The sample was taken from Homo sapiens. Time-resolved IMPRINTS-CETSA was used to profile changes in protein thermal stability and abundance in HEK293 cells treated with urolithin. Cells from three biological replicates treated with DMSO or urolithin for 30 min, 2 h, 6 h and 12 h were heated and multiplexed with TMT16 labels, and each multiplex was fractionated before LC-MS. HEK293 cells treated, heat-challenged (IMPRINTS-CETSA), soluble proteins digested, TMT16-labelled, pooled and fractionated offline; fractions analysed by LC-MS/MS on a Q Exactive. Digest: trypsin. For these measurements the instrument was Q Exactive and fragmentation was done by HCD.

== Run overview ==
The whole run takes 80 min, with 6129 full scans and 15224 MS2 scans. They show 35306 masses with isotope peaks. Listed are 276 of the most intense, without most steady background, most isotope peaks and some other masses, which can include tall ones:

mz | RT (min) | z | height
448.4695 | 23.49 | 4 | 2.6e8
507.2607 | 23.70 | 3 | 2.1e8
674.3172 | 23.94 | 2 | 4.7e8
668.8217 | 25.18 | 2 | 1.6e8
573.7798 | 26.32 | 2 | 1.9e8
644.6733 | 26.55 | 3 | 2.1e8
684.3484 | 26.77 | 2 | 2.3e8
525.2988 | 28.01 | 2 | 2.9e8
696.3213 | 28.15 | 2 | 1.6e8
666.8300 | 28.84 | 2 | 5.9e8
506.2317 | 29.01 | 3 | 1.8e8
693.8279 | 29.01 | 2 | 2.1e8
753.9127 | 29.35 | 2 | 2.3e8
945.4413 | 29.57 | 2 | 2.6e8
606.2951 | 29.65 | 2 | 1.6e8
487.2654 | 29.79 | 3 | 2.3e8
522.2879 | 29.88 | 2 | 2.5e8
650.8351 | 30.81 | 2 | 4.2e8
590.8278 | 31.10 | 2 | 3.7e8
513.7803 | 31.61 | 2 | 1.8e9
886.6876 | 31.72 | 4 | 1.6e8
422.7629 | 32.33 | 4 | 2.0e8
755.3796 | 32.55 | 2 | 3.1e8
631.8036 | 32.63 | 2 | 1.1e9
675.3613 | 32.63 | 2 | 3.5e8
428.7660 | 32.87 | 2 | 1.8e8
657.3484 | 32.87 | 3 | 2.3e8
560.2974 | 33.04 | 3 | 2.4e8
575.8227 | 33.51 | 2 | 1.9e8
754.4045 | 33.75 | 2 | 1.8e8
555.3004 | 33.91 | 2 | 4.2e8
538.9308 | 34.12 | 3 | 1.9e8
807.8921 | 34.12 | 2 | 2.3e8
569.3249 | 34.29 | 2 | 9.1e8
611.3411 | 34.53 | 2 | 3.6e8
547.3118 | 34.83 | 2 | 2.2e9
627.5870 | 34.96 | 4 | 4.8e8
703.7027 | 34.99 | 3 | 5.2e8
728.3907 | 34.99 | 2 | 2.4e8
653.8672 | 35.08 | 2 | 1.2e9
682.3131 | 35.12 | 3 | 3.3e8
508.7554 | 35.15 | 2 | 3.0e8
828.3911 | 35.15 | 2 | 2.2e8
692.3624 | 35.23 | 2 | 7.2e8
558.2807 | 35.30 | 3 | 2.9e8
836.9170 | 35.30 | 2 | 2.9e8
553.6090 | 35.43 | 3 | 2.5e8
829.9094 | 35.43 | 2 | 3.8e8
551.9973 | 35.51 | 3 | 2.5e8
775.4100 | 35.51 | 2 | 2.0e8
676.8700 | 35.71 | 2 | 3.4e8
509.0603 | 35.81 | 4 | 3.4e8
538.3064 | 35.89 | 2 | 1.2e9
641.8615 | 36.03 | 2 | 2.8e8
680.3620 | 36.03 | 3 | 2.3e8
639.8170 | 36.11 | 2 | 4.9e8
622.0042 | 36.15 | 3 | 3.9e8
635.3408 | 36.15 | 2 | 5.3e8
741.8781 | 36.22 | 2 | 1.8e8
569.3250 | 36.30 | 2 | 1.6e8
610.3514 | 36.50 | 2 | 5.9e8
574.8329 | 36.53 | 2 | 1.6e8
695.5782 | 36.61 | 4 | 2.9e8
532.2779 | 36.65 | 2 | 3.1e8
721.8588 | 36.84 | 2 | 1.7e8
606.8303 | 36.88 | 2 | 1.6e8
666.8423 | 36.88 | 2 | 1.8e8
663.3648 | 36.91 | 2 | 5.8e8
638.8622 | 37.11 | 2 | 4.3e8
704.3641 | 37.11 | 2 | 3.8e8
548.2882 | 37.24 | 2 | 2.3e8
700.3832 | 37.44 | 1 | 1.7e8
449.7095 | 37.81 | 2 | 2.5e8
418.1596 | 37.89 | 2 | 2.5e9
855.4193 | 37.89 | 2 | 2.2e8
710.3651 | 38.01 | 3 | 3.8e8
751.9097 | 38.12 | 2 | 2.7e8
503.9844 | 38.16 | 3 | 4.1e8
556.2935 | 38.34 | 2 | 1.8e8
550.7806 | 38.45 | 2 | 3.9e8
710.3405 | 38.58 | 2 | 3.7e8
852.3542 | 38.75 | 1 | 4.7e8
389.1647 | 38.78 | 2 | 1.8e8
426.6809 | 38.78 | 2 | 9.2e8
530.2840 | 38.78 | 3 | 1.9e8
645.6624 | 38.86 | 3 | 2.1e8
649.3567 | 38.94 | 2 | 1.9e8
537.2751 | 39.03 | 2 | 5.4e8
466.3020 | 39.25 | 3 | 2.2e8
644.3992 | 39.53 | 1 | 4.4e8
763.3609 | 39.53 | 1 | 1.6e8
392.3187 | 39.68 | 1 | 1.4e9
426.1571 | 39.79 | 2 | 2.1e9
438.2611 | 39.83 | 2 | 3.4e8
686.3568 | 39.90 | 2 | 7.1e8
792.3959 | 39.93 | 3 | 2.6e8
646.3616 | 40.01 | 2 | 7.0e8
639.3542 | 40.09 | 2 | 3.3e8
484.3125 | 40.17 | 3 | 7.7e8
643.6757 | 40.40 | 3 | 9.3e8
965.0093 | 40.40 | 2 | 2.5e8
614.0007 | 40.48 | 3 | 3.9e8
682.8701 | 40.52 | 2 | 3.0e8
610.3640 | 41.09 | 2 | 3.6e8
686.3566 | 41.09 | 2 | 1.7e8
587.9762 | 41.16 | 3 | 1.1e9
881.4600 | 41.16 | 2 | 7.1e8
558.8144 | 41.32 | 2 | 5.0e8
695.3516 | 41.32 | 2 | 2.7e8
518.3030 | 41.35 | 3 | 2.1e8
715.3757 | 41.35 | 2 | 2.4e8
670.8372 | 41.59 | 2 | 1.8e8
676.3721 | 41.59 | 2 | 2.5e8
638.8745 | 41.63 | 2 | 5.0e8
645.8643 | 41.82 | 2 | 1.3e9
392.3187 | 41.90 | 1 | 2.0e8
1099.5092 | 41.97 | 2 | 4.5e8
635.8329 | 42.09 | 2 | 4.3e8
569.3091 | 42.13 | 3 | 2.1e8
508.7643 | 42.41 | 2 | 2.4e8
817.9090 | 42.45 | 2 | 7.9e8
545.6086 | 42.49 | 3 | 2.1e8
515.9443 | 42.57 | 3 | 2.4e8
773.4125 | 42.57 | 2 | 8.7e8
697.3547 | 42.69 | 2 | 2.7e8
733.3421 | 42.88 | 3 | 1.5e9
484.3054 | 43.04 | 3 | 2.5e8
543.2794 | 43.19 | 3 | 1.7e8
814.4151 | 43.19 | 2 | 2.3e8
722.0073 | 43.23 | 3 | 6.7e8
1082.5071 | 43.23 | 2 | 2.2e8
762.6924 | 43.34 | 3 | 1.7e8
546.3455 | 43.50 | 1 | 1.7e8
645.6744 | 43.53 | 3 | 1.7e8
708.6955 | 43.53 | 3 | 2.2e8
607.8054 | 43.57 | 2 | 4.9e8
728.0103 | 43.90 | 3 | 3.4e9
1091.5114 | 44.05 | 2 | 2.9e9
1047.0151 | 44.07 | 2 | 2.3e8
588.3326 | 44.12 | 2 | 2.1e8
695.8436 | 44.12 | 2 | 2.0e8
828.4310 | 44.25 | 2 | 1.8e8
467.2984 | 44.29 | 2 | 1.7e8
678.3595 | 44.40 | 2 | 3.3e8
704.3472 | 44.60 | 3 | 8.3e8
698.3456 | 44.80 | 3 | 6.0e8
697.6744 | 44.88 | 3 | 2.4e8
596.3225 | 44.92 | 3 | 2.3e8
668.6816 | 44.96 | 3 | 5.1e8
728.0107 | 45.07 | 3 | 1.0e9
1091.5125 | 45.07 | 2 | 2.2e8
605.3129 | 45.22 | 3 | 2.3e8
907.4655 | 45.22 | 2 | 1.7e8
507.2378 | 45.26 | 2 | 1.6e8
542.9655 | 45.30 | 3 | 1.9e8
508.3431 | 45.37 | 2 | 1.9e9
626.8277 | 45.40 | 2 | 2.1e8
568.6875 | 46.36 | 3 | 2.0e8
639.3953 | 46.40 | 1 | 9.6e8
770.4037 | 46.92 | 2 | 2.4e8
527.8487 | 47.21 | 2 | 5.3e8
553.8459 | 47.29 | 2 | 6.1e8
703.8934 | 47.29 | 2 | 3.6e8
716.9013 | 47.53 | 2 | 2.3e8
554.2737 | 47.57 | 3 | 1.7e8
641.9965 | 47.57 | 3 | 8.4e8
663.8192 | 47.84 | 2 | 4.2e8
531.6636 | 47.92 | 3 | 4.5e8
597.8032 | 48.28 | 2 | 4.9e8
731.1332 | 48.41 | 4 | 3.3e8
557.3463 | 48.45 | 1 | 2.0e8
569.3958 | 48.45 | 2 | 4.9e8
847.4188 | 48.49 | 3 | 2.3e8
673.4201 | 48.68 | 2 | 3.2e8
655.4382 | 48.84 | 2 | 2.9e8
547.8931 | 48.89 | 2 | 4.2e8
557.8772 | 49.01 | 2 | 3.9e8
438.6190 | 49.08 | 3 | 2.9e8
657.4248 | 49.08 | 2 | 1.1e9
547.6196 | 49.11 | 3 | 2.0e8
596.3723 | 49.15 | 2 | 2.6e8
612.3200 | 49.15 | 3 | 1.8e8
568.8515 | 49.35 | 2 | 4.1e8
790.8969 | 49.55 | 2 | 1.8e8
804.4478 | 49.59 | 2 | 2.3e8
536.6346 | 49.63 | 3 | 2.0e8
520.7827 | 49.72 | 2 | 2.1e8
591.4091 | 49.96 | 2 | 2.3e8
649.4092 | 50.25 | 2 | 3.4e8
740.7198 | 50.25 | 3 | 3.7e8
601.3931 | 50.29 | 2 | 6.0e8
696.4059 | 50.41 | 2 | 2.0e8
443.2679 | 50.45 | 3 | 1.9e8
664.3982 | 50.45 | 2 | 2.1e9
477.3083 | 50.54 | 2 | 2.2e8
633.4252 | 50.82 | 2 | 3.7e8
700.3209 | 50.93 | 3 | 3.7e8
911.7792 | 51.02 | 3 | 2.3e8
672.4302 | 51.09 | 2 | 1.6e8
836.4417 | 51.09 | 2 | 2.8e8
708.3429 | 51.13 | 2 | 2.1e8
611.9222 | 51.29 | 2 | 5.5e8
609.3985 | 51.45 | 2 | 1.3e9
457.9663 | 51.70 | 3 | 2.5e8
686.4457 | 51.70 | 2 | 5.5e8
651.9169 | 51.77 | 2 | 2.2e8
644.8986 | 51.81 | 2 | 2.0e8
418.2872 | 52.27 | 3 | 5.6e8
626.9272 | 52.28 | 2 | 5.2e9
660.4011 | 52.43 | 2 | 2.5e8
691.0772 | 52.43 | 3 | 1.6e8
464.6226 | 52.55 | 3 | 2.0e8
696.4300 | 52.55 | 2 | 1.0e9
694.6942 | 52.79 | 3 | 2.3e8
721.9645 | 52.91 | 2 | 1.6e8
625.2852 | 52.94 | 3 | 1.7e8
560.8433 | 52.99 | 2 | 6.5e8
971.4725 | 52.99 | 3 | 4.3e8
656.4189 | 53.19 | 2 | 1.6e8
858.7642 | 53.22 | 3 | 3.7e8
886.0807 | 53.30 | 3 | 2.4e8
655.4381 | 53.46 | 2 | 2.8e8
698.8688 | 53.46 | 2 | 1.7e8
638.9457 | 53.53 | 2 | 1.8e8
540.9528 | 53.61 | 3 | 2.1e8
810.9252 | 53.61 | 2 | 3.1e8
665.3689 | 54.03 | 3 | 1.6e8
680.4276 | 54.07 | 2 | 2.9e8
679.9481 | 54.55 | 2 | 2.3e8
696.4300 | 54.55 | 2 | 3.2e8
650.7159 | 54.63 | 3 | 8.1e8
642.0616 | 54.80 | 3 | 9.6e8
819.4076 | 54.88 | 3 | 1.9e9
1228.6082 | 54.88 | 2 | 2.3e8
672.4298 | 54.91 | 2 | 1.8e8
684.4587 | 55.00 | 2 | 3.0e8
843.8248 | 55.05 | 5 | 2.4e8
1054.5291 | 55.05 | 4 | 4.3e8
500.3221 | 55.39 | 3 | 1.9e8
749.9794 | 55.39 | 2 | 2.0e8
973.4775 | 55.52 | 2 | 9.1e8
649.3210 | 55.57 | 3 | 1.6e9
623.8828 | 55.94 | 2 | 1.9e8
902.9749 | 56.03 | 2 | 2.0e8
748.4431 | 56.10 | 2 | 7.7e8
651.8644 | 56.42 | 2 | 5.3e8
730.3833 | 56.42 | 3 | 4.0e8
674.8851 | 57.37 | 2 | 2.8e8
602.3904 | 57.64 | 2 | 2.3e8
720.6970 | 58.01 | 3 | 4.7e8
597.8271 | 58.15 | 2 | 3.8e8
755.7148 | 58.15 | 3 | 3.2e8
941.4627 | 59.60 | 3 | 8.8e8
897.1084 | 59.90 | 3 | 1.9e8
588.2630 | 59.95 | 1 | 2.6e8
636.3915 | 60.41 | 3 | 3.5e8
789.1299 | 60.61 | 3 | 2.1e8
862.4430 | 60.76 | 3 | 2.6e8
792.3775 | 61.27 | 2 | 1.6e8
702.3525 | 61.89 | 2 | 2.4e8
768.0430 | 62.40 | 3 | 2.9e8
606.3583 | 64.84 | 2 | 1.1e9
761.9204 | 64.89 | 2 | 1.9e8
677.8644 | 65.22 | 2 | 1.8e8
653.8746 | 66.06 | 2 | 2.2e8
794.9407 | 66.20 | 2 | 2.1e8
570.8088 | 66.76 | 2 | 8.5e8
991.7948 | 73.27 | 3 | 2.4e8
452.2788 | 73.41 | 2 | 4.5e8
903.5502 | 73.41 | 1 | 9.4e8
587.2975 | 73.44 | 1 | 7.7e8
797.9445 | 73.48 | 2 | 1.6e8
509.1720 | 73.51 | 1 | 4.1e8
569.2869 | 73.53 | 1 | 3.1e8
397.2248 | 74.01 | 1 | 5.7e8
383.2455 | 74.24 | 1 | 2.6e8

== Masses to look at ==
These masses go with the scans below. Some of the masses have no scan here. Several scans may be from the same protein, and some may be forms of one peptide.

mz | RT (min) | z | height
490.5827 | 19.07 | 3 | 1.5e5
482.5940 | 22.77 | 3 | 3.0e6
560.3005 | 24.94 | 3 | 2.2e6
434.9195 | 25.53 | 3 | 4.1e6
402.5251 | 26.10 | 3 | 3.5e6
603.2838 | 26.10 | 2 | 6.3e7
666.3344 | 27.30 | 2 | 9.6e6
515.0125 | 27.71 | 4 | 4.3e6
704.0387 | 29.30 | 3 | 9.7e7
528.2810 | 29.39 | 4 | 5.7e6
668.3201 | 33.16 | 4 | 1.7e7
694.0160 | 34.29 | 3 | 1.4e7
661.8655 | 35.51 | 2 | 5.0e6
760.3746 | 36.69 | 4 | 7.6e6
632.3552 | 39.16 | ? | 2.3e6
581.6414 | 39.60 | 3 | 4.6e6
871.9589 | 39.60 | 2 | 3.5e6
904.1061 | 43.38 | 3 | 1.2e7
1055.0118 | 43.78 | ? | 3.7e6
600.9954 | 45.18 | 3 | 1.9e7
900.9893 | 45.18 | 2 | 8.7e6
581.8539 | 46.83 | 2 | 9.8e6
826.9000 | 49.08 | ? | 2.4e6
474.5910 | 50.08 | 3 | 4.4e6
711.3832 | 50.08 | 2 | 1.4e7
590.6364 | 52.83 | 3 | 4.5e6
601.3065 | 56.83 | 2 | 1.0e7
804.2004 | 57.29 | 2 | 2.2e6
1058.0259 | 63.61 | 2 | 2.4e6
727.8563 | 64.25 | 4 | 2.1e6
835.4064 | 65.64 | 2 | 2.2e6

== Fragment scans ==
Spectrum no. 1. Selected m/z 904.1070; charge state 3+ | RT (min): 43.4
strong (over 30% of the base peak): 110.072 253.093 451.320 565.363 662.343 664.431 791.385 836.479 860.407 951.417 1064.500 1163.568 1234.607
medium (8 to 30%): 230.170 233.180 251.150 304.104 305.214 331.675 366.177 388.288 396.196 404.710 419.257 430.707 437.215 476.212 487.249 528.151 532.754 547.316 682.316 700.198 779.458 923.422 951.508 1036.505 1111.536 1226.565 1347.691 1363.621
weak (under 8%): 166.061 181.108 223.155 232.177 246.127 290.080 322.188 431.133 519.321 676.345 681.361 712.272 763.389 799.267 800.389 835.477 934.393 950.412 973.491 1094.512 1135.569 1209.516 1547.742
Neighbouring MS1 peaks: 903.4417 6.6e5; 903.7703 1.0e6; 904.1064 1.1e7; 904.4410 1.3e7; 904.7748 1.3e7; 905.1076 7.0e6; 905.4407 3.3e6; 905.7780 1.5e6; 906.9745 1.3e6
Peak annotations:
- y1+, 451.320
- y2+, 565.363
- y3+, 664.431
- y4+, 779.458
- y5+, 836.479
- y6+, 951.508
- y7+, 1111.536
- y8+, 1226.565
- y9+, 1363.621
- y9++, 682.316
- y11+, 1547.742
- b1+, 419.257
- b2+, 547.316
- b3+, 662.343
- b4+, 791.385
- b5+, 951.417
- b6+, 1064.500
- b7+, 1163.568
- b8+, 1234.607
- b9+, 1347.691
- b11++, 800.389
- y7-NH3+, 1094.512
- b5-NH3+, 934.393
- a2+, 519.321
- a4+, 763.389
- a5+, 923.422
- a6+, 1036.505
- a7+, 1135.569
- int LH-CO, 223.155
- int LH, 251.150
- int HD, 253.093
- int EC[Carbamidomethyl], 290.080
- int ALH, 322.188
- int LHD, 366.177
- int ALHD, 437.215
- int HDC[Carbamidomethyl]N[Deamidated], 528.151
- imm(H), 110.072
- tag ion, 305.214
Shortlist:
  [TMTpro]-NQDEC[Carbamidomethyl]IVALHDC[Carbamidomethyl]N[Deamidated]GDVNK[TMTpro] - firm, 99%
Protein: Ubiquitin-associated protein 2 (UBAP2, Q5T6F2)

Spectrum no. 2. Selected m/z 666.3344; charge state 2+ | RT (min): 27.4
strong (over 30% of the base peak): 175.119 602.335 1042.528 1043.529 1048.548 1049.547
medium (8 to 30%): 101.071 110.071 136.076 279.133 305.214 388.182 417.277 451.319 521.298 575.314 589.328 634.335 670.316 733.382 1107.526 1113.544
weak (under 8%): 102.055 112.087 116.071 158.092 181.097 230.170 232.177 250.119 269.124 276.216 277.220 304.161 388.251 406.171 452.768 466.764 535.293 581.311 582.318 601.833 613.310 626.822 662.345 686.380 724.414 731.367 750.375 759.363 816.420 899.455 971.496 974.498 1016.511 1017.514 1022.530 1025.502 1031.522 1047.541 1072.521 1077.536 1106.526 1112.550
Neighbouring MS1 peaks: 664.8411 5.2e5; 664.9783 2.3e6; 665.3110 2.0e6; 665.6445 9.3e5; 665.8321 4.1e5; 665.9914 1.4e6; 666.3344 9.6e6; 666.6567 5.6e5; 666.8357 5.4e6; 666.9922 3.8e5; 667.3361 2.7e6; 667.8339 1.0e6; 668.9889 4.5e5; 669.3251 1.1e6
Peak annotations:
- y1+, 175.119
- y2+, 304.161
- y5+, 575.314
- y6+, 662.345
- y7+, 733.382
- b3+, 670.316
- y1-NH3+, 158.092
- y3-NH3+, 388.182
- y8-CH4SO+, 816.420
- b5-CH4SO+, 750.375
- precursor-CH4SO++, 634.335
- imm(E), 102.055
- imm(R-NH3), 112.087
- tag ion, 305.214
Shortlist:
  [TMTpro]-M[Oxidation]M[Oxidation]ASGLTER - good, 90%
Protein: ATP-binding cassette sub-family F member 2 (ABCF2, Q9UG63)

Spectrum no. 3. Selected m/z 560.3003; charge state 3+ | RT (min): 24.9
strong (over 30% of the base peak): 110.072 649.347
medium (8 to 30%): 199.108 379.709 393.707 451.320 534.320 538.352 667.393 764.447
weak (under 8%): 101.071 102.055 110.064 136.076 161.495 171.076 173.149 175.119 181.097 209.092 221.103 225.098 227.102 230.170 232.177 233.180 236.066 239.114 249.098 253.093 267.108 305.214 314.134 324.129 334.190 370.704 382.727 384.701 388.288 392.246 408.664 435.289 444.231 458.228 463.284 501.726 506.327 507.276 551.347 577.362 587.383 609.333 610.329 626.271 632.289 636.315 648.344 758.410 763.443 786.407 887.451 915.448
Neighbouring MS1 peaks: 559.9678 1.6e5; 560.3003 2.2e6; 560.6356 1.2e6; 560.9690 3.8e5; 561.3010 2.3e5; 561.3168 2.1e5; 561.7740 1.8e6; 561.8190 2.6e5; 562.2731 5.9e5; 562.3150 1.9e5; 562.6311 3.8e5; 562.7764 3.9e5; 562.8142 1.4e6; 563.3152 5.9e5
Peak annotations:
- y1+, 451.320
- y2+, 538.352
- y3+, 667.393
- y4+, 764.447
- y4++, 382.727
- b1+, 392.246
- b2+, 463.284
- b3+, 534.320
- b4+, 649.347
- b5+, 786.407
- b5++, 393.707
- b6+, 915.448
- b6++, 458.228
- b5-H2O++, 384.701
- a2+, 435.289
- a3+, 506.327
- a5+, 758.410
- a6+, 887.451
- int EP-CO, 199.108
- int EP-H2O, 209.092
- int DH-CO, 225.098
- int EP, 227.102
- int HE-CO, 239.114
- int HE-H2O, 249.098
- int DH, 253.093
- int HE, 267.108
- int PES, 314.134
- int ADH, 324.129
- imm(E), 102.055
- imm(H), 110.072
- tag ion, 305.214
Shortlist:
  [TMTpro]-SAADHEPESK[TMTpro] - firm, 99%
Protein: Secernin-1 (SCRN1, Q12765)

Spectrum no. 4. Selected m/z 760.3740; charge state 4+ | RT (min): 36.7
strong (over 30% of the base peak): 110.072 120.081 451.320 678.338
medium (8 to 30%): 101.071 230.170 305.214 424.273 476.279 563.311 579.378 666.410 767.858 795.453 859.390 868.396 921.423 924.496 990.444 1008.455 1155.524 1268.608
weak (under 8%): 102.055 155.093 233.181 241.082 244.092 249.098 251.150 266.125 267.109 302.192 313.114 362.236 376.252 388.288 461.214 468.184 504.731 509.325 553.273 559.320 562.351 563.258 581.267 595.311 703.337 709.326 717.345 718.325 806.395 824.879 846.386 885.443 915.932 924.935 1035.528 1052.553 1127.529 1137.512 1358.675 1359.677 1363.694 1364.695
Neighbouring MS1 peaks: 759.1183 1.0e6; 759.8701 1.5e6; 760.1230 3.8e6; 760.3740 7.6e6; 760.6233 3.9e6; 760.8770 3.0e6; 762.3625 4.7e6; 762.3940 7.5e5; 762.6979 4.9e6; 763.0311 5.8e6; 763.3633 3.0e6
Peak annotations:
- y1+, 451.320
- y2+, 579.378
- y3+, 666.410
- y4+, 795.453
- y5+, 924.496
- y6+, 1052.553
- y7++, 595.311
- y12++, 885.443
- b1+, 362.236
- b2+, 476.279
- b3+, 563.311
- b4+, 678.338
- b5+, 806.395
- b6+, 921.423
- b7+, 1008.455
- b8+, 1155.524
- b9+, 1268.608
- b10++, 703.337
- b11++, 767.858
- b12++, 824.879
- b13++, 868.396
- b14++, 924.935
- y2-NH3+, 562.351
- y6-NH3+, 1035.528
- b7-H2O+, 990.444
- b8-H2O+, 1137.512
- b13-H2O++, 859.390
- b14-H2O++, 915.932
- a8+, 1127.529
- int DQ, 244.092
- int HE-H2O, 249.098
- int LH, 251.150
- int HQ, 266.125
- int HE, 267.109
- int HENS, 468.184
- imm(Q), 101.071
- imm(E), 102.055
- imm(H), 110.072
- imm(F), 120.081
- tag ion, 305.214
Shortlist:
  [TMTpro]-GNSDQDSFLHENSLHQEESQK[TMTpro] isolated at M+1 - firm, 99%
Protein: Oxidation resistance protein 1 (OXR1, Q8N573)

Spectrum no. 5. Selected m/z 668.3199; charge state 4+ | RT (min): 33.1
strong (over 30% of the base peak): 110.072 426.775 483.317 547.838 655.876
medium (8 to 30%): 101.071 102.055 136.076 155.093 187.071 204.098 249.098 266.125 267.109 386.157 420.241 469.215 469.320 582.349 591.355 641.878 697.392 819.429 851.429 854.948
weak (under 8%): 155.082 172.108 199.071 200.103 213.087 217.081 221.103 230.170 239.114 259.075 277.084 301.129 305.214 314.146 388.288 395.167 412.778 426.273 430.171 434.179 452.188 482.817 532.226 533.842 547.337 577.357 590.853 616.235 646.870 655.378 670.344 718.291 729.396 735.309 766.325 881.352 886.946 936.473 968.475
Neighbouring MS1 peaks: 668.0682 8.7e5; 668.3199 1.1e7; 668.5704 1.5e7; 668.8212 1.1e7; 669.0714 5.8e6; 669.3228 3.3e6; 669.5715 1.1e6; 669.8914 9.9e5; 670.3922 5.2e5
Peak annotations:
- y2+, 204.098
- y4+, 469.215
- b1+, 420.241
- b2++, 426.775
- b3++, 483.317
- b4++, 547.838
- b5++, 591.355
- b6++, 655.876
- b7++, 729.396
- b9++, 851.429
- b10++, 886.946
- b11++, 968.475
- y2-NH3+, 187.071
- y3-H2O+, 314.146
- y4-NH3+, 452.188
- y6-NH3+, 718.291
- y7-NH3+, 881.352
- b5-H2O++, 582.349
- b6-H2O++, 646.870
- int QA-CO, 172.108
- int ES-H2O, 199.071
- int QA, 200.103
- int ES, 217.081
- int HE-CO, 239.114
- int HE-H2O, 249.098
- int EM[Oxidation]-H2O, 259.075
- int HQ, 266.125
- int HE, 267.109
- int EM[Oxidation], 277.084
- int YH, 301.129
- int EHQ, 395.167
- int YHE, 430.171
- int HEHQ, 532.226
- imm(Q), 101.071
- imm(E), 102.055
- imm(H), 110.072
- imm(Y), 136.076
- tag ion, 305.214
Shortlist:
  [TMTpro]-DK[TMTpro]LESEM[Oxidation]EDAYHEHQAN - firm, 99%
Protein: Splicing factor, proline- and glutamine-rich (SFPQ, P23246)

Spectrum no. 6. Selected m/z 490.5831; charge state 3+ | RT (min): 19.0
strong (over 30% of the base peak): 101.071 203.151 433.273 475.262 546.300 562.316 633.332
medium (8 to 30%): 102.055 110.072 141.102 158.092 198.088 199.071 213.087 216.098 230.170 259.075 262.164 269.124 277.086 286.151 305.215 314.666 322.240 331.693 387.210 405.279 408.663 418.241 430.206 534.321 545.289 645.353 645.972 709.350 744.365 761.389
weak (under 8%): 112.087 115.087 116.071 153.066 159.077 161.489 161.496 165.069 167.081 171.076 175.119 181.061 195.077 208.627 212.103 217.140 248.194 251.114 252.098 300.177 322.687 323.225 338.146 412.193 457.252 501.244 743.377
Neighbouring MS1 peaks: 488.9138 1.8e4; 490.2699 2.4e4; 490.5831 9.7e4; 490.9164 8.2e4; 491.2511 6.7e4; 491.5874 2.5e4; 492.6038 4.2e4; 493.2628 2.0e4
Peak annotations:
- y1+, 203.151
- y3+, 418.241
- y4+, 475.262
- y5+, 546.300
- y6+, 633.332
- y7+, 761.389
- b1+, 433.273
- b2+, 562.316
- b3+, 709.350
- y4-H2O+, 457.252
- y7-H2O+, 743.377
- y7-NH3+, 744.365
- b2-NH3+, 545.289
- b3-CH4SO+, 645.353
- a1+, 405.279
- a2+, 534.321
- int SA, 159.077
- int QS-H2O, 198.088
- int QS, 216.098
- int EM[Oxidation]-H2O, 259.075
- int EM[Oxidation], 277.086
- imm(Q), 101.071
- imm(E), 102.055
- tag ion, 305.215
Shortlist:
  [TMTpro]-QEM[Oxidation]QSAGSQR[Dimethyl] - fair, 65%
Protein: Heterogeneous nuclear ribonucleoprotein A3 (HNRNPA3, P51991), if the peptide is right

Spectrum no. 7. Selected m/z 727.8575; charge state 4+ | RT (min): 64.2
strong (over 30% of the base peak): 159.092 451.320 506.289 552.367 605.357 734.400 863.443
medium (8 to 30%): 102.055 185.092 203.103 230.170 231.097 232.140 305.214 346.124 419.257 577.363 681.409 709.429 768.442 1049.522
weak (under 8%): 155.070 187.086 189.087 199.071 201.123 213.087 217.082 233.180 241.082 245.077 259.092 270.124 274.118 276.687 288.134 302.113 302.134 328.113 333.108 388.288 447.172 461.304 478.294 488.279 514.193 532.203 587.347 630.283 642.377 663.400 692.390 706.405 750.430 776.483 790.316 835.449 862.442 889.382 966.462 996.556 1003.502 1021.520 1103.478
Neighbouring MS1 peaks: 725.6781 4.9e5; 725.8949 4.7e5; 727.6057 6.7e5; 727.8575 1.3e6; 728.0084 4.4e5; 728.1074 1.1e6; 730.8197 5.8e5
Peak annotations:
- y1+, 451.320
- y2+, 552.367
- y2++, 276.687
- y3+, 681.409
- y4+, 768.442
- y6+, 996.556
- b1+, 419.257
- b2+, 506.289
- b3+, 605.357
- b4+, 734.400
- b5+, 863.443
- b6+, 1049.522
- y3-H2O+, 663.400
- y4-H2O+, 750.430
- b2-H2O+, 488.279
- b3-H2O+, 587.347
- a2+, 478.294
- a3+, 577.363
- a4+, 706.405
- a5+, 835.449
- a6+, 1021.520
- int TT-H2O, 185.092
- int SE-CO, 189.087
- int SE-H2O, 199.071
- int LS, 201.123
- int TT, 203.103
- int TE-H2O, 213.087
- int SE, 217.082
- int TE, 231.097
- int EE-H2O, 241.082
- int ED, 245.077
- int EE, 259.092
- int WT-H2O, 270.124
- int DW-CO, 274.118
- int WT, 288.134
- int DW, 302.113
- int TED-H2O, 328.113
- int TED, 346.124
- int TTED, 447.172
- int TEDW, 532.203
- imm(E), 102.055
- imm(W), 159.092
- tag ion, 305.214
Shortlist:
  [TMTpro]-NSVEEWTTEDWTEDLSETK[TMTpro] isolated at M+1 - firm, 99%
Protein: Ubiquitin-associated protein 2 (UBAP2, Q5T6F2)

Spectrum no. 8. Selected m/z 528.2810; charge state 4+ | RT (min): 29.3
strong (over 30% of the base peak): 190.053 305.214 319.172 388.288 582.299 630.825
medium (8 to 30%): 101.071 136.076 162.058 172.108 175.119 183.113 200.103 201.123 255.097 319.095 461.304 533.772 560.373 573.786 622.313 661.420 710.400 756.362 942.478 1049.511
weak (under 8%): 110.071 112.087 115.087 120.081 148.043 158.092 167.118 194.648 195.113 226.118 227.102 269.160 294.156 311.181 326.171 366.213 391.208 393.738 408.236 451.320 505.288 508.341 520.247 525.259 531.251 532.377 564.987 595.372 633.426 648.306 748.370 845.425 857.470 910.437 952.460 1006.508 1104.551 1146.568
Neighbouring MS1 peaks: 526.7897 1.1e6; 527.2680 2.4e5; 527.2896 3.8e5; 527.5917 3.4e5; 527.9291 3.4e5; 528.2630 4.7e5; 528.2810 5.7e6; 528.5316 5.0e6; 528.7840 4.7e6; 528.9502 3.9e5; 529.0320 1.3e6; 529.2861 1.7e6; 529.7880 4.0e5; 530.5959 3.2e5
Peak annotations:
- y1+, 175.119
- y3+, 319.172
- y5+, 531.251
- y7+, 756.362
- y10++, 533.772
- y11++, 582.299
- y12++, 630.825
- y13+++, 564.987
- b1+, 190.053
- b2+, 319.095
- y1-NH3+, 158.092
- y9-NH3+, 952.460
- y10-NH3+, 1049.511
- y10-NH3++, 525.259
- y11-NH3+, 1146.568
- y11-NH3++, 573.786
- y12-NH3++, 622.313
- b2-CH4SO+, 255.097
- a1+, 162.058
- int PP-CO, 167.118
- int PP, 195.113
- int PQ, 226.118
- int PGR, 311.181
- int PPGR, 408.236
- int PPPGR, 505.288
- int VK[TMTpro], 532.377
- int EVK[TMTpro], 661.420
- imm(Q), 101.071
- imm(R-NH3), 112.087
- tag ion, 305.214
Shortlist:
  [Acetyl]-M[Oxidation]EVK[TMTpro]PPPGRPQPDSGR - firm, 99%
Protein: Heterogeneous nuclear ribonucleoprotein A3 (HNRNPA3, P51991)

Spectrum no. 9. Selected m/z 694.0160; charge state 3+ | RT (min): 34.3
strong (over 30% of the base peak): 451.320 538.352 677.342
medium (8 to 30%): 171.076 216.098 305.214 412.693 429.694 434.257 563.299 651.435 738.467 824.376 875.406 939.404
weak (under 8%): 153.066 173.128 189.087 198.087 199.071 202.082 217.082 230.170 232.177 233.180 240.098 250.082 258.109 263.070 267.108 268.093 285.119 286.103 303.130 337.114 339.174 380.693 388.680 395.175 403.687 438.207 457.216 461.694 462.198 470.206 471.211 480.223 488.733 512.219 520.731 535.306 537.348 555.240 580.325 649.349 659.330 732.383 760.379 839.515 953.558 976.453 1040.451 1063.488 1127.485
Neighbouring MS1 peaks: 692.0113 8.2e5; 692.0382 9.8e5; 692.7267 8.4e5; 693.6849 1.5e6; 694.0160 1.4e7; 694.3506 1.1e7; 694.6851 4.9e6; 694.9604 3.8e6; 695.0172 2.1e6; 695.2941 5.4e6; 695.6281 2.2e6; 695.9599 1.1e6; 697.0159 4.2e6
Peak annotations:
- y1+, 451.320
- y2+, 538.352
- y3+, 651.435
- y4+, 738.467
- y5+, 839.515
- y6+, 953.558
- b1+, 434.257
- b2+, 563.299
- b3+, 677.342
- b4+, 824.376
- b5+, 939.404
- b6+, 1040.451
- b7+, 1127.485
- b3-H2O+, 659.330
- b4-CH4SO+, 760.379
- b5-CH4SO+, 875.406
- b6-CH4SO+, 976.453
- b7-CH4SO+, 1063.488
- a2+, 535.306
- a3+, 649.349
- int TS-H2O, 171.076
- int TS, 189.087
- int NT-H2O, 198.087
- int DT-H2O, 199.071
- int SN, 202.082
- int NT, 216.098
- int DT, 217.082
- int M[Oxidation]D, 263.070
- int TSN-H2O, 285.119
- int TSN, 303.130
- tag ion, 305.214
Shortlist:
  [TMTpro]-EENM[Oxidation]DTSNTSISK[TMTpro] - firm, 99%
Protein: La-related protein 7 (LARP7, Q4G0J3)

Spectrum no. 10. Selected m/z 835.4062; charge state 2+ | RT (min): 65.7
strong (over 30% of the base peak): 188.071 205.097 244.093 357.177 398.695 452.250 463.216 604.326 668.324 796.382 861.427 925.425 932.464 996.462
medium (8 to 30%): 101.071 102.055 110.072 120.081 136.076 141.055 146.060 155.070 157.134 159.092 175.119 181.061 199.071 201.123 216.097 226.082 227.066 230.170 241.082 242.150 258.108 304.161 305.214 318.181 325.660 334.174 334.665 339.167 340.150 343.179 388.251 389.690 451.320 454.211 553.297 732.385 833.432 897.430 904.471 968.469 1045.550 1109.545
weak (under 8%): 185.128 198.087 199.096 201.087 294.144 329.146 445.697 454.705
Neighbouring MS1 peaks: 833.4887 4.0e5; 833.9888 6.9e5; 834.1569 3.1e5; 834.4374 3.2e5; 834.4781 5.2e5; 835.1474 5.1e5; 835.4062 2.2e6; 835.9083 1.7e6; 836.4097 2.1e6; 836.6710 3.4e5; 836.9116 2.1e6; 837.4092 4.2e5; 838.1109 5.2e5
Peak annotations:
- y1+, 205.097
- y2+, 318.181
- b1+, 452.250
- b2+, 553.297
- b3+, 668.324
- b4+, 796.382
- b5+, 925.425
- b6+, 996.462
- b7+, 1109.545
- b3-CH4SO+, 604.326
- b4-CH4SO+, 732.385
- b5-CH4SO+, 861.427
- b6-CH4SO+, 932.464
- b7-CH4SO+, 1045.550
- a5+, 897.430
- a6+, 968.469
- int QEA, 329.146
- int IQD, 357.177
- imm(Q), 101.071
- imm(E), 102.055
- imm(W), 159.092
- tag ion, 305.214
Shortlist:
  [TMTpro]-M[Oxidation]TDQEAIQDLW - firm, 99%
Protein: Nucleophosmin (NPM1, P06748)

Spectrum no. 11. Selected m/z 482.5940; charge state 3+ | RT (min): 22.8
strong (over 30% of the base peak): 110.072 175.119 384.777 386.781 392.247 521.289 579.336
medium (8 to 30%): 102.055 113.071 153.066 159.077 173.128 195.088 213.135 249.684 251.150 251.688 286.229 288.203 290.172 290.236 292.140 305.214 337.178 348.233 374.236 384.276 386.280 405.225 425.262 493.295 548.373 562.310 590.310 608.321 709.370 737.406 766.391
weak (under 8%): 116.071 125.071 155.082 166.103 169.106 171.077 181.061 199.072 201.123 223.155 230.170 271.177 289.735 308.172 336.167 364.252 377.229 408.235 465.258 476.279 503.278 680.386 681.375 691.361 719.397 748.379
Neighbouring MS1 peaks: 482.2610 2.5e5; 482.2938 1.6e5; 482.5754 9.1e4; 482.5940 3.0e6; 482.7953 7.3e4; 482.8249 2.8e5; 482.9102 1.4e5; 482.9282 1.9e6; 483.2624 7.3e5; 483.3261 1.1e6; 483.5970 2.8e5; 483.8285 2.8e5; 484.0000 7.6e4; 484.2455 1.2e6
Peak annotations:
- y1+, 175.119
- y2+, 288.203
- y3+, 425.262
- y3++, 213.135
- y5+, 579.336
- y5++, 290.172
- y6+, 680.386
- y7+, 737.406
- b1+, 392.247
- b2+, 521.289
- b3+, 608.321
- b4+, 709.370
- b5+, 766.391
- y2-NH3+, 271.177
- y3-NH3+, 408.235
- y4-NH3+, 465.258
- y5-NH3+, 562.310
- y7-H2O+, 719.397
- b2-H2O+, 503.278
- b3-H2O+, 590.310
- b4-H2O+, 691.361
- b5-H2O+, 748.379
- a1+, 364.252
- a2+, 493.295
- a4+, 681.375
- int PG, 155.082
- int TG, 159.077
- int GH, 195.088
- int HL-CO, 223.155
- int HL, 251.150
- int PGH, 292.140
- int GHL, 308.172
- int PGHL, 405.225
- imm(E), 102.055
- imm(H), 110.072
- tag ion, 305.214
Shortlist:
  [TMTpro]-SESTGTPGHLR - firm, 99%
Protein: Oxidation resistance protein 1 (OXR1, Q8N573)

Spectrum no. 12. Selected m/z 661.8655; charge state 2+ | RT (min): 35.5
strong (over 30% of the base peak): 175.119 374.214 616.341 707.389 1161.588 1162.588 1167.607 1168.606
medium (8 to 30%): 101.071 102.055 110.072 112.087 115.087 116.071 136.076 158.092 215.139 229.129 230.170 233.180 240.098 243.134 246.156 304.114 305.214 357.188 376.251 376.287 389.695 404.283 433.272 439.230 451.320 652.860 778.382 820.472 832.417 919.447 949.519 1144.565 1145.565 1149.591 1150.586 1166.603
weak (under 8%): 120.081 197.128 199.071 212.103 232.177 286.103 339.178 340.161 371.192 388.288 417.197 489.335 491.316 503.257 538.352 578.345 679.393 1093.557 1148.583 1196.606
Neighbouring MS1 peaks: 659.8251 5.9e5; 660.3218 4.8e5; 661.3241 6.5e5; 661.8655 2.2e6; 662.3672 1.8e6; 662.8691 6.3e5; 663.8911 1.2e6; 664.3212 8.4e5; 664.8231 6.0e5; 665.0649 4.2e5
Peak annotations:
- y1+, 175.119
- y2+, 246.156
- y3+, 374.214
- y4+, 503.257
- y5+, 616.341
- y7+, 832.417
- y8+, 919.447
- b1+, 404.283
- b2+, 491.316
- b3+, 578.345
- b4+, 707.389
- b5+, 820.472
- b6+, 949.519
- y1-NH3+, 158.092
- y2-NH3+, 229.129
- y3-NH3+, 357.188
- a1+, 376.287
- a4+, 679.393
- precursor-H2O++, 652.860
- int SSE-H2O, 286.103
- int SSE, 304.114
- int LEQ, 371.192
- int SSEL, 417.197
- imm(Q), 101.071
- imm(E), 102.055
- imm(R-NH3), 112.087
- tag ion, 305.214
Shortlist:
  [TMTpro]-VSSELEQAR - firm, 99%
Protein: Epsin-2 (EPN2, O95208)

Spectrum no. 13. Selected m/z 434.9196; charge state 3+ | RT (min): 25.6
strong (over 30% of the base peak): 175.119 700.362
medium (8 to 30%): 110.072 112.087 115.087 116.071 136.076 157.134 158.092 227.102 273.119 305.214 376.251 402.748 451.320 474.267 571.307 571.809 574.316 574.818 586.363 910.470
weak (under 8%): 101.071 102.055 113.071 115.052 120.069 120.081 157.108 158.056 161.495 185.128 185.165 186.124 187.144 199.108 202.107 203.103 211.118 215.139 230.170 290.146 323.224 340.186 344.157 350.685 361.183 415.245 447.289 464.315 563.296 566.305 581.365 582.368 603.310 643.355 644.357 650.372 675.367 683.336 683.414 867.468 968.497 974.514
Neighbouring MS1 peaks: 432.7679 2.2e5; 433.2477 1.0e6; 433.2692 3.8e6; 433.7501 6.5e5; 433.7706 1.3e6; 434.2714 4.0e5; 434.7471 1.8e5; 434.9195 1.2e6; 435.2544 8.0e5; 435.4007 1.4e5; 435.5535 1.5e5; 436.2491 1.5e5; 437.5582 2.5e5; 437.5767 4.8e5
Peak annotations:
- y1+, 175.119
- y2+, 290.146
- y3+, 361.183
- y4+, 474.267
- y5+, 603.310
- y6+, 700.362
- y6++, 350.685
- b1+, 376.251
- b2+, 447.289
- b5++, 415.245
- y1-H2O+, 157.108
- y1-NH3+, 158.092
- y2-NH3+, 273.119
- y3-NH3+, 344.157
- y6-NH3+, 683.336
- y8-NH3+, 910.470
- b3-NH3+, 586.363
- b4-NH3+, 683.414
- int IA-CO, 157.134
- int IA, 185.128
- int PE-CO, 199.108
- int PE, 227.102
- int PEI, 340.186
- imm(E), 102.055
- imm(R-NH3), 112.087
- tag ion, 305.214
Shortlist:
  [TMTpro]-AARPEIADR - firm, 99%
Protein: Target of EGR1 protein 1 (TOE1, Q96GM8)

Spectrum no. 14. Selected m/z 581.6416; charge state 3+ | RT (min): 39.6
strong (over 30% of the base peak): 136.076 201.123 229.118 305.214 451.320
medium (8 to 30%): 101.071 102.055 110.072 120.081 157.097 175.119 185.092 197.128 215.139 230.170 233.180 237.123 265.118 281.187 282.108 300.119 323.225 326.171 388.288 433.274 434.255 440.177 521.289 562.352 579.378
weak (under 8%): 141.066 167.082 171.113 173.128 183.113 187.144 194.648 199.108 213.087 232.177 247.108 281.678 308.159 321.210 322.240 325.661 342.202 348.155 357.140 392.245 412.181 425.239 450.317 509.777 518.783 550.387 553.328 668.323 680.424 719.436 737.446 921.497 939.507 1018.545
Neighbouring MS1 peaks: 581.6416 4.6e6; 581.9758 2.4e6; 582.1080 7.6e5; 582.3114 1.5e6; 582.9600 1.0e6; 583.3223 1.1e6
Peak annotations:
- y1+, 451.320
- y2+, 579.378
- y3+, 680.424
- y4+, 737.446
- y6+, 939.507
- y7++, 518.783
- b2+, 229.118
- b3+, 342.202
- y2-NH3+, 562.352
- y2-NH3++, 281.678
- y4-H2O+, 719.436
- y6-H2O+, 921.497
- y7-H2O+, 1018.545
- y7-H2O++, 509.777
- b4-H2O+, 425.239
- a2+, 201.123
- int PS-CO, 157.097
- int PS-H2O, 167.082
- int TP-CO, 171.113
- int PS, 185.092
- int IT-CO, 187.144
- int IT-H2O, 197.128
- int TP, 199.108
- int IT, 215.139
- int TY-CO, 237.123
- int TY-H2O, 247.108
- int TY, 265.118
- int PSD-H2O, 282.108
- int PSD, 300.119
- int PSDG, 357.140
- imm(Q), 101.071
- imm(E), 102.055
- imm(Y), 136.076
- tag ion, 305.214
Shortlist:
  VEITYTPSDGTQK[TMTpro] - firm, 99%
Protein: Isocitrate dehydrogenase [NADP] cytoplasmic (IDH1, O75874)

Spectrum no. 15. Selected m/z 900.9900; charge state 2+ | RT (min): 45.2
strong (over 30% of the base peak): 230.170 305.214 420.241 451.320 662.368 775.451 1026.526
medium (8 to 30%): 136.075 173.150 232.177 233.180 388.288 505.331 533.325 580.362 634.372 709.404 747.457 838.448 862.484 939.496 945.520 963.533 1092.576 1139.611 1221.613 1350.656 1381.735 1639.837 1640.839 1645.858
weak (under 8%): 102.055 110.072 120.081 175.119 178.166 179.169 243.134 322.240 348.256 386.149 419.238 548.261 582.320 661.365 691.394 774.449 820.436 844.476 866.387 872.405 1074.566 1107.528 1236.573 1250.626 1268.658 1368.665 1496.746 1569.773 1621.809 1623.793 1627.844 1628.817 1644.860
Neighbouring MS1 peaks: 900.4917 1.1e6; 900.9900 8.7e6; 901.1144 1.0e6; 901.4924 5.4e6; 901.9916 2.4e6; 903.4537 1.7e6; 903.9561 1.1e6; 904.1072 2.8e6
Peak annotations:
- y1+, 451.320
- y2+, 580.362
- y3+, 709.404
- y4+, 838.448
- y5+, 939.496
- y6+, 1026.526
- y7+, 1139.611
- y8+, 1268.658
- y9+, 1381.735
- b1+, 420.241
- b2+, 533.325
- b3+, 662.368
- b4+, 775.451
- b5+, 862.484
- b6+, 963.533
- b7+, 1092.576
- b8+, 1221.613
- b9+, 1350.656
- y3-H2O+, 691.394
- y4-H2O+, 820.436
- b5-H2O+, 844.476
- b6-H2O+, 945.520
- b7-H2O+, 1074.566
- a2+, 505.331
- a3+, 634.372
- a4+, 747.457
- int IE, 243.134
- imm(E), 102.055
- tag ion, 305.214
Shortlist:
  [TMTpro]-DIEISTEEEK[TMTpro] - firm, 99%
Protein: La-related protein 7 (LARP7, Q4G0J3)

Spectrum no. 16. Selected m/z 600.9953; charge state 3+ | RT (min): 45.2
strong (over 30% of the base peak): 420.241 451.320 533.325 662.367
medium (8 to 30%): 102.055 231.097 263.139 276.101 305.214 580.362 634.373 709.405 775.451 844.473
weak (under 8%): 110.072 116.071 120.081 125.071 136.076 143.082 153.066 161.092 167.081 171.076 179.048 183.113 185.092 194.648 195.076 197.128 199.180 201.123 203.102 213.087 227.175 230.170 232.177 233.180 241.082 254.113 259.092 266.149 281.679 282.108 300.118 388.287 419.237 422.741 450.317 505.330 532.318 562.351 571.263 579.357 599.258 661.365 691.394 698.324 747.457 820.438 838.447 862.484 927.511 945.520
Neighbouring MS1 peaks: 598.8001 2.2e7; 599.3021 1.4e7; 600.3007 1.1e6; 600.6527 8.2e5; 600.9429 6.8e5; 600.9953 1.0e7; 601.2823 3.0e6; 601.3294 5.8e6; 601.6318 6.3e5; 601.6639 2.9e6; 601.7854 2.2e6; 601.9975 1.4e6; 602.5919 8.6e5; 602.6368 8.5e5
The same neutral mass as scan 15, at another charge and at about the same time. Recurring here: that scan's b2+, b3+, b4+, b5+, y1+, y2+, y3+ and y4+.
Peak annotations:
- y1+, 451.320
- y2+, 580.362
- y3+, 709.405
- y4+, 838.447
- b1+, 420.241
- b2+, 533.325
- b3+, 662.367
- b4+, 775.451
- b5+, 862.484
- y2-H2O+, 562.351
- y2-H2O++, 281.679
- y3-H2O+, 691.394
- y4-H2O+, 820.438
- b5-H2O+, 844.473
- b6-H2O+, 945.520
- a2+, 505.330
- a3+, 634.373
- a4+, 747.457
- int IS-H2O, 183.113
- int IS, 201.123
- int TE-CO, 203.102
- int TE-H2O, 213.087
- int TE, 231.097
- int EE-H2O, 241.082
- int EE, 259.092
- imm(E), 102.055
- tag ion, 305.214
Shortlist:
  [TMTpro]-DIEISTEEEK[TMTpro] - firm, 99%
Protein: La-related protein 7 (LARP7, Q4G0J3)

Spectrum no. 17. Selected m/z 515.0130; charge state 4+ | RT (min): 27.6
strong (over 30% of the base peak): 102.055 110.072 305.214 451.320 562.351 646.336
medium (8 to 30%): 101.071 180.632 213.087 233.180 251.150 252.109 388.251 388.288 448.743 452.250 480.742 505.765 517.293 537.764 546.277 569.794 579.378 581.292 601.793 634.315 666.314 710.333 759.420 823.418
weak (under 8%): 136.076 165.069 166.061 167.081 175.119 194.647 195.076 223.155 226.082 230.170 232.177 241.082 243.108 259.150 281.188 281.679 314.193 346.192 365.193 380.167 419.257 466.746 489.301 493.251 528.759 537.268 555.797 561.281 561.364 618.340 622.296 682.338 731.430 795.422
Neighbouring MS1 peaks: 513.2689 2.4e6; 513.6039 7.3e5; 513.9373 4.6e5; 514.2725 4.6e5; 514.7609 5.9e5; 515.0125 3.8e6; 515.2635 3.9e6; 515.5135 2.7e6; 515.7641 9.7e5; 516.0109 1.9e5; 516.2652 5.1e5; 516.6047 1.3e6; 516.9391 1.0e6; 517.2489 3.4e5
Peak annotations:
- y1+, 451.320
- y2+, 579.378
- b1+, 452.250
- b2+, 581.292
- b3+, 710.333
- b4+, 823.418
- b5++, 480.742
- b6++, 537.764
- b7++, 601.793
- b8++, 666.314
- y2-H2O+, 561.364
- y2-NH3+, 562.351
- y2-NH3++, 281.679
- b2-CH4SO+, 517.293
- b3-CH4SO+, 646.336
- b4-CH4SO+, 759.420
- b6-H2O++, 528.759
- a3+, 682.338
- a4+, 795.422
- int LH-CO, 223.155
- int NQ, 243.108
- int LH, 251.150
- int HN, 252.109
- int LHN, 365.193
- int HNQ, 380.167
- int LHNQ, 493.251
- imm(Q), 101.071
- imm(E), 102.055
- imm(H), 110.072
- tag ion, 305.214
Shortlist:
  [TMTpro]-M[Oxidation]EELHNQEM[Oxidation]QK[TMTpro] - firm, 99%
Protein: Splicing factor, proline- and glutamine-rich (SFPQ, P23246)

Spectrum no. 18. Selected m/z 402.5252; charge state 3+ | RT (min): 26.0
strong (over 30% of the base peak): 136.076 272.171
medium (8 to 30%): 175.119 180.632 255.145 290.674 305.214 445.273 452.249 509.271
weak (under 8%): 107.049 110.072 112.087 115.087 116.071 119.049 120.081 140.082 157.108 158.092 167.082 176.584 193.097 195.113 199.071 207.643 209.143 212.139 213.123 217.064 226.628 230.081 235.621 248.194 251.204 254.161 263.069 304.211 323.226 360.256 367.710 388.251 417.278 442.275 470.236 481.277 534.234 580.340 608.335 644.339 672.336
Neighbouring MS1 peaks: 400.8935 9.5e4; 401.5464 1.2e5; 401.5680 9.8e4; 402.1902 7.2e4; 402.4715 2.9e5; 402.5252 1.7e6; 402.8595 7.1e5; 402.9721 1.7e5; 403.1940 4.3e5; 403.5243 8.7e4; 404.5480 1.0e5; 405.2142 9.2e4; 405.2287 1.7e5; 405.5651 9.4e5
Peak annotations:
- y1+, 175.119
- y2+, 272.171
- y4+, 534.234
- b1+, 452.249
- b2+, 509.271
- b3+, 672.336
- y1-H2O+, 157.108
- y1-NH3+, 158.092
- y2-H2O+, 254.161
- y2-NH3+, 255.145
- y4-CH4SO+, 470.236
- b2-CH4SO+, 445.273
- b3-CH4SO+, 608.335
- a2+, 481.277
- a3+, 644.339
- int M[Oxidation]D, 263.069
- imm(R-NH3), 112.087
- imm(Y), 136.076
- tag ion, 305.214
Shortlist:
  [TMTpro]-M[Oxidation]GYM[Oxidation]DPR - firm, 98%
Protein: Splicing factor, proline- and glutamine-rich (SFPQ, P23246)

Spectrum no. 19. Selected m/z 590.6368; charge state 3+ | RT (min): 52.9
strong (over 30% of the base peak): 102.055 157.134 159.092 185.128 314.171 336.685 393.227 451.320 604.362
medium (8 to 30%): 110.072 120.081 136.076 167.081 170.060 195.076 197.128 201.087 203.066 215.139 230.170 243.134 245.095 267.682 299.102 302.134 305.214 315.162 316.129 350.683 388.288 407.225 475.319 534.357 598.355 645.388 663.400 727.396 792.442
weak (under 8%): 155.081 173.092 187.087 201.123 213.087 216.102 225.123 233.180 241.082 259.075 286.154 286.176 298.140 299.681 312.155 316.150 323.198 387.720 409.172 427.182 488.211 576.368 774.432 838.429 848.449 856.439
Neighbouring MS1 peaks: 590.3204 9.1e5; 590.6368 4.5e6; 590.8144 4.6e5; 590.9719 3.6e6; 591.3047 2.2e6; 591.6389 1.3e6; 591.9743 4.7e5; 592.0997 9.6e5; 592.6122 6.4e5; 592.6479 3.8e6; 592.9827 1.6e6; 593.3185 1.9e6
Peak annotations:
- y1+, 451.320
- y2+, 598.355
- y2++, 299.681
- y3+, 727.396
- y4+, 856.439
- b2+, 185.128
- b3+, 314.171
- y2-CH4SO+, 534.357
- y2-CH4SO++, 267.682
- y3-CH4SO+, 663.400
- y4-CH4SO+, 792.442
- y4-H2O+, 838.429
- a2+, 157.134
- a3+, 286.176
- int ISD-H2O, 298.140
- int SDV, 302.134
- int ISD, 316.150
- int SDVW, 488.211
- imm(E), 102.055
- imm(W), 159.092
- tag ion, 305.214
Shortlist:
  LAEISDVWEEM[Oxidation]K[TMTpro] - firm, 99%
Protein: Spectrin beta chain, non-erythrocytic 1 (SPTBN1, Q01082)

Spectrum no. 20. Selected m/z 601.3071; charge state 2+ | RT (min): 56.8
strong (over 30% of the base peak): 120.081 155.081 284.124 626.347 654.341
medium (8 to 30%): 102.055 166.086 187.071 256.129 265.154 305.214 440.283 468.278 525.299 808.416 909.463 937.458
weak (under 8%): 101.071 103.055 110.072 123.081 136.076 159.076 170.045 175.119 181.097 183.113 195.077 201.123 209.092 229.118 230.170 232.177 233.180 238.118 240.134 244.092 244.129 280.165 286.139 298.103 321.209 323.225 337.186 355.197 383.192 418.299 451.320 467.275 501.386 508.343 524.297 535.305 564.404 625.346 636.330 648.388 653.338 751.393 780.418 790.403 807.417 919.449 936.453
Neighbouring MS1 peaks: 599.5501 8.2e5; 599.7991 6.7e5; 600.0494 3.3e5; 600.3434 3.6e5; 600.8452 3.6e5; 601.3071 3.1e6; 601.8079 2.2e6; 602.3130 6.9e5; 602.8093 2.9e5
Peak annotations:
- y1+, 166.086
- y2+, 265.154
- b1+, 468.278
- b2+, 525.299
- b3+, 654.341
- b4+, 751.393
- b5+, 808.416
- b6+, 937.458
- b3-H2O+, 636.330
- b5-H2O+, 790.403
- b6-H2O+, 919.449
- a1+, 440.283
- a3+, 626.347
- a5+, 780.418
- a6+, 909.463
- int PG, 155.081
- int GE-CO, 159.076
- int GE, 187.071
- int EV-CO, 201.123
- int EV, 229.118
- int GEP, 284.124
- int GEV, 286.139
- int PGEV, 383.192
- imm(E), 102.055
- imm(F), 120.081
- imm(Y), 136.076
- tag ion, 305.214
Shortlist:
  [TMTpro]-YGEPGEVF - firm, 99%
Protein: Splicing factor, proline- and glutamine-rich (SFPQ, P23246)

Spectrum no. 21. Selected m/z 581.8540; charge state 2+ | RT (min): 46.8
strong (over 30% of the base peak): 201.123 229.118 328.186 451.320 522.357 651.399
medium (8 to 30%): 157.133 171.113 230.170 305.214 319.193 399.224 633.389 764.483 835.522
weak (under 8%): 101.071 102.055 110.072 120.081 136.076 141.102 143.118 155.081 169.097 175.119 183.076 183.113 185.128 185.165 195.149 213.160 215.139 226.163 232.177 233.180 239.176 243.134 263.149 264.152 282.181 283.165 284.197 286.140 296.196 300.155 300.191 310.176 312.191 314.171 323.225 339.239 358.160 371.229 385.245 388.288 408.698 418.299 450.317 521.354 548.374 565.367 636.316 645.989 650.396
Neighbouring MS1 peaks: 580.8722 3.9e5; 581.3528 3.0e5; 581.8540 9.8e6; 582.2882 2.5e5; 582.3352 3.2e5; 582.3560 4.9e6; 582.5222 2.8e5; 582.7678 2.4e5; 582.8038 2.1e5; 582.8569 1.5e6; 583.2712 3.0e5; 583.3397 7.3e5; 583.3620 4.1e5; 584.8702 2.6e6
Peak annotations:
- y1+, 451.320
- y2+, 522.357
- y3+, 651.399
- y4+, 764.483
- y5+, 835.522
- b2+, 229.118
- b3+, 328.186
- b4+, 399.224
- y3-H2O+, 633.389
- b3-H2O+, 310.176
- a2+, 201.123
- a3+, 300.191
- a4+, 371.229
- int VA-CO, 143.118
- int AI-CO, 157.133
- int VA, 171.113
- int AI, 185.128
- int LV-CO, 185.165
- int LV, 213.160
- int IE-CO, 215.139
- int IE, 243.134
- int LVA, 284.197
- int AIE, 314.171
- imm(E), 102.055
- tag ion, 305.214
Shortlist:
  DLVAIEAK[TMTpro] - firm, 99%
Protein: Spectrin beta chain, non-erythrocytic 1 (SPTBN1, Q01082)

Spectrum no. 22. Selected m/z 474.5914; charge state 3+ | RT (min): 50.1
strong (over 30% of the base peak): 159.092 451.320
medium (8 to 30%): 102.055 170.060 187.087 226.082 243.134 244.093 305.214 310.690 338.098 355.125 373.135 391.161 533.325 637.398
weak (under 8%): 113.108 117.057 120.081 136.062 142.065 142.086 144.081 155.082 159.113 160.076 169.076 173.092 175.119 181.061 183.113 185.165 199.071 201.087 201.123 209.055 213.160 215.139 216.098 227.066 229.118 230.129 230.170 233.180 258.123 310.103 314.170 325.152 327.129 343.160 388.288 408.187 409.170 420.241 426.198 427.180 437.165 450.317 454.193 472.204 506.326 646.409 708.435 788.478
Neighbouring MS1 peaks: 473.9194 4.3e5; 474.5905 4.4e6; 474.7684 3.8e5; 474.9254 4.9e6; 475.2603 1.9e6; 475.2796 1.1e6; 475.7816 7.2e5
Peak annotations:
- y1+, 451.320
- y2+, 637.398
- y3+, 708.435
- b2+, 244.093
- b3+, 373.135
- b4+, 472.204
- y2-NH3++, 310.690
- b2-H2O+, 226.082
- b2-NH3+, 227.066
- b3-H2O+, 355.125
- b4-H2O+, 454.193
- a1+, 102.055
- a2+, 216.098
- int EA-CO, 173.092
- int VL-CO, 185.165
- int EA, 201.087
- int EV-CO, 201.123
- int VL, 213.160
- int LE-CO, 215.139
- int EV, 229.118
- int AW-CO, 230.129
- int LE, 243.134
- int AW, 258.123
- int LEA, 314.170
- int NEV-H2O, 325.152
- int NEV, 343.160
- imm(W), 159.092
- tag ion, 305.214
Shortlist:
  ENEVLEAWK[TMTpro] - firm, 99%
Protein: Spectrin beta chain, non-erythrocytic 1 (SPTBN1, Q01082)

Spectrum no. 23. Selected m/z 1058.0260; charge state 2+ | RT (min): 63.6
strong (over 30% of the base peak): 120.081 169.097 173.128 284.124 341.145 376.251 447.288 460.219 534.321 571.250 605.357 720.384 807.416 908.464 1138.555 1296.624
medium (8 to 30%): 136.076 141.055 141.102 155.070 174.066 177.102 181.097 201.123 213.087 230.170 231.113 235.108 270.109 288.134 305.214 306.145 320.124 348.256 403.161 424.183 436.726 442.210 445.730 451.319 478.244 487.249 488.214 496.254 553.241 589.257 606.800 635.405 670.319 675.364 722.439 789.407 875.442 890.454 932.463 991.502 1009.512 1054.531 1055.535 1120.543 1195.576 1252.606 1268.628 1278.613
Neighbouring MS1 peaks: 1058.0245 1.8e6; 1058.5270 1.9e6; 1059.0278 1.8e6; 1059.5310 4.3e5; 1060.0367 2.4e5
Peak annotations:
- b1+, 376.251
- b2+, 447.288
- b3+, 534.321
- b4+, 605.357
- b5+, 720.384
- b6+, 807.416
- b7+, 908.464
- b8+, 1009.512
- b9+, 1138.555
- b10+, 1195.576
- b11+, 1296.624
- b6-H2O+, 789.407
- b7-H2O+, 890.454
- b8-H2O+, 991.502
- b9-H2O+, 1120.543
- b11-H2O+, 1278.613
- a1+, 348.256
- a11+, 1268.628
- int PA-CO, 141.102
- int PA, 169.097
- int TV-CO, 173.128
- int TV, 201.123
- int PAD, 284.124
- int GFT-H2O, 288.134
- int GFT, 306.145
- int DGF, 320.124
- int PADG, 341.145
- int PADGF, 488.214
- imm(F), 120.081
- tag ion, 305.214
Shortlist:
  [TMTpro]-AASADSTTEGTPADGFTVL - firm, 99%
Protein: Core histone macro-H2A.1 (MACROH2A1, O75367)

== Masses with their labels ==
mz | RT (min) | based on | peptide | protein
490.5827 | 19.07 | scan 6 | [TMTpro]-QEM[Oxidation]QSAGSQR[Dimethyl] (uncertain) | HNRNPA3, if the peptide is right
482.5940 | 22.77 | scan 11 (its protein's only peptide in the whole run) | [TMTpro]-SESTGTPGHLR | OXR1 (rests on one peptide)
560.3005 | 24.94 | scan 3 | [TMTpro]-SAADHEPESK[TMTpro] | SCRN1
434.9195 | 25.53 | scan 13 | [TMTpro]-AARPEIADR | TOE1
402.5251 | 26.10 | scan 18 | [TMTpro]-M[Oxidation]GYM[Oxidation]DPR | SFPQ
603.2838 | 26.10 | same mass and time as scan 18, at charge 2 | [TMTpro]-M[Oxidation]GYM[Oxidation]DPR | SFPQ
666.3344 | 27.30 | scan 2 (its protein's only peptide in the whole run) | [TMTpro]-M[Oxidation]M[Oxidation]ASGLTER | ABCF2 (rests on one peptide)
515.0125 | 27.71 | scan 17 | [TMTpro]-M[Oxidation]EELHNQEM[Oxidation]QK[TMTpro] | SFPQ
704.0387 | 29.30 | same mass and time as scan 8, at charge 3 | [Acetyl]-M[Oxidation]EVK[TMTpro]PPPGRPQPDSGR | HNRNPA3
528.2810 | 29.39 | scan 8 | [Acetyl]-M[Oxidation]EVK[TMTpro]PPPGRPQPDSGR | HNRNPA3
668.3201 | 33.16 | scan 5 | [TMTpro]-DK[TMTpro]LESEM[Oxidation]EDAYHEHQAN | SFPQ
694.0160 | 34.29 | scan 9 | [TMTpro]-EENM[Oxidation]DTSNTSISK[TMTpro] | LARP7
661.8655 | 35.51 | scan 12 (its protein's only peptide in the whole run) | [TMTpro]-VSSELEQAR | EPN2 (rests on one peptide)
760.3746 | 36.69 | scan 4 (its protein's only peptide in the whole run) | [TMTpro]-GNSDQDSFLHENSLHQEESQK[TMTpro] isolated at M+1 | OXR1 (rests on one peptide)
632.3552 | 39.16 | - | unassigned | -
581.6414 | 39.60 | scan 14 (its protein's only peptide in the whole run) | VEITYTPSDGTQK[TMTpro] | IDH1 (rests on one peptide)
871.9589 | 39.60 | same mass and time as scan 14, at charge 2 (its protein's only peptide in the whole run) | VEITYTPSDGTQK[TMTpro] | IDH1 (rests on one peptide)
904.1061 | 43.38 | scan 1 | [TMTpro]-NQDEC[Carbamidomethyl]IVALHDC[Carbamidomethyl]N[Deamidated]GDVNK[TMTpro] | UBAP2
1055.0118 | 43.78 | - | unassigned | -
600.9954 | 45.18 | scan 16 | [TMTpro]-DIEISTEEEK[TMTpro] | LARP7
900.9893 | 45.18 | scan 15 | [TMTpro]-DIEISTEEEK[TMTpro] | LARP7
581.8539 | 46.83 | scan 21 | DLVAIEAK[TMTpro] | SPTBN1
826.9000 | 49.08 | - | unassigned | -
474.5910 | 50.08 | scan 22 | ENEVLEAWK[TMTpro] | SPTBN1
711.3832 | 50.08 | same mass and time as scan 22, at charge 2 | ENEVLEAWK[TMTpro] | SPTBN1
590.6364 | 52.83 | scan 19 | LAEISDVWEEM[Oxidation]K[TMTpro] | SPTBN1
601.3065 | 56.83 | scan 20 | [TMTpro]-YGEPGEVF | SFPQ
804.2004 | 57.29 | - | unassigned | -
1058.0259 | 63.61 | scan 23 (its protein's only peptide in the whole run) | [TMTpro]-AASADSTTEGTPADGFTVL | MACROH2A1 (rests on one peptide)
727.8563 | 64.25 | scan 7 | [TMTpro]-NSVEEWTTEDWTEDLSETK[TMTpro] isolated at M+1 | UBAP2
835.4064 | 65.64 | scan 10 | [TMTpro]-M[Oxidation]TDQEAIQDLW | NPM1

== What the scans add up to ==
- Scans 1 and 7: 2 peptides of Ubiquitin-associated protein 2 (UBAP2, Q5T6F2). These scans cover residues 67-84 and 253-271 of its 1119 residues.
- Scans 4 and 11: 2 peptides of Oxidation resistance protein 1 (OXR1, Q8N573). These scans cover residues 386-396 and 446-466 of its 874 residues.
- Scans 5, 17, 18 and 20: 4 peptides of Splicing factor, proline- and glutamine-rich (SFPQ, P23246). These scans cover residues 320-327, 517-533, 549-559 and 600-606 of its 707 residues.
- Scans 9, 15 and 16: 2 peptides of La-related protein 7 (LARP7, Q4G0J3). These scans cover residues 238-250 and 333-342 of its 582 residues.
- Scans 19, 21 and 22: 3 peptides of Spectrin beta chain, non-erythrocytic 1 (SPTBN1, Q01082). These scans cover residues 1004-1011, 1037-1048 and 1886-1894 of its 2364 residues.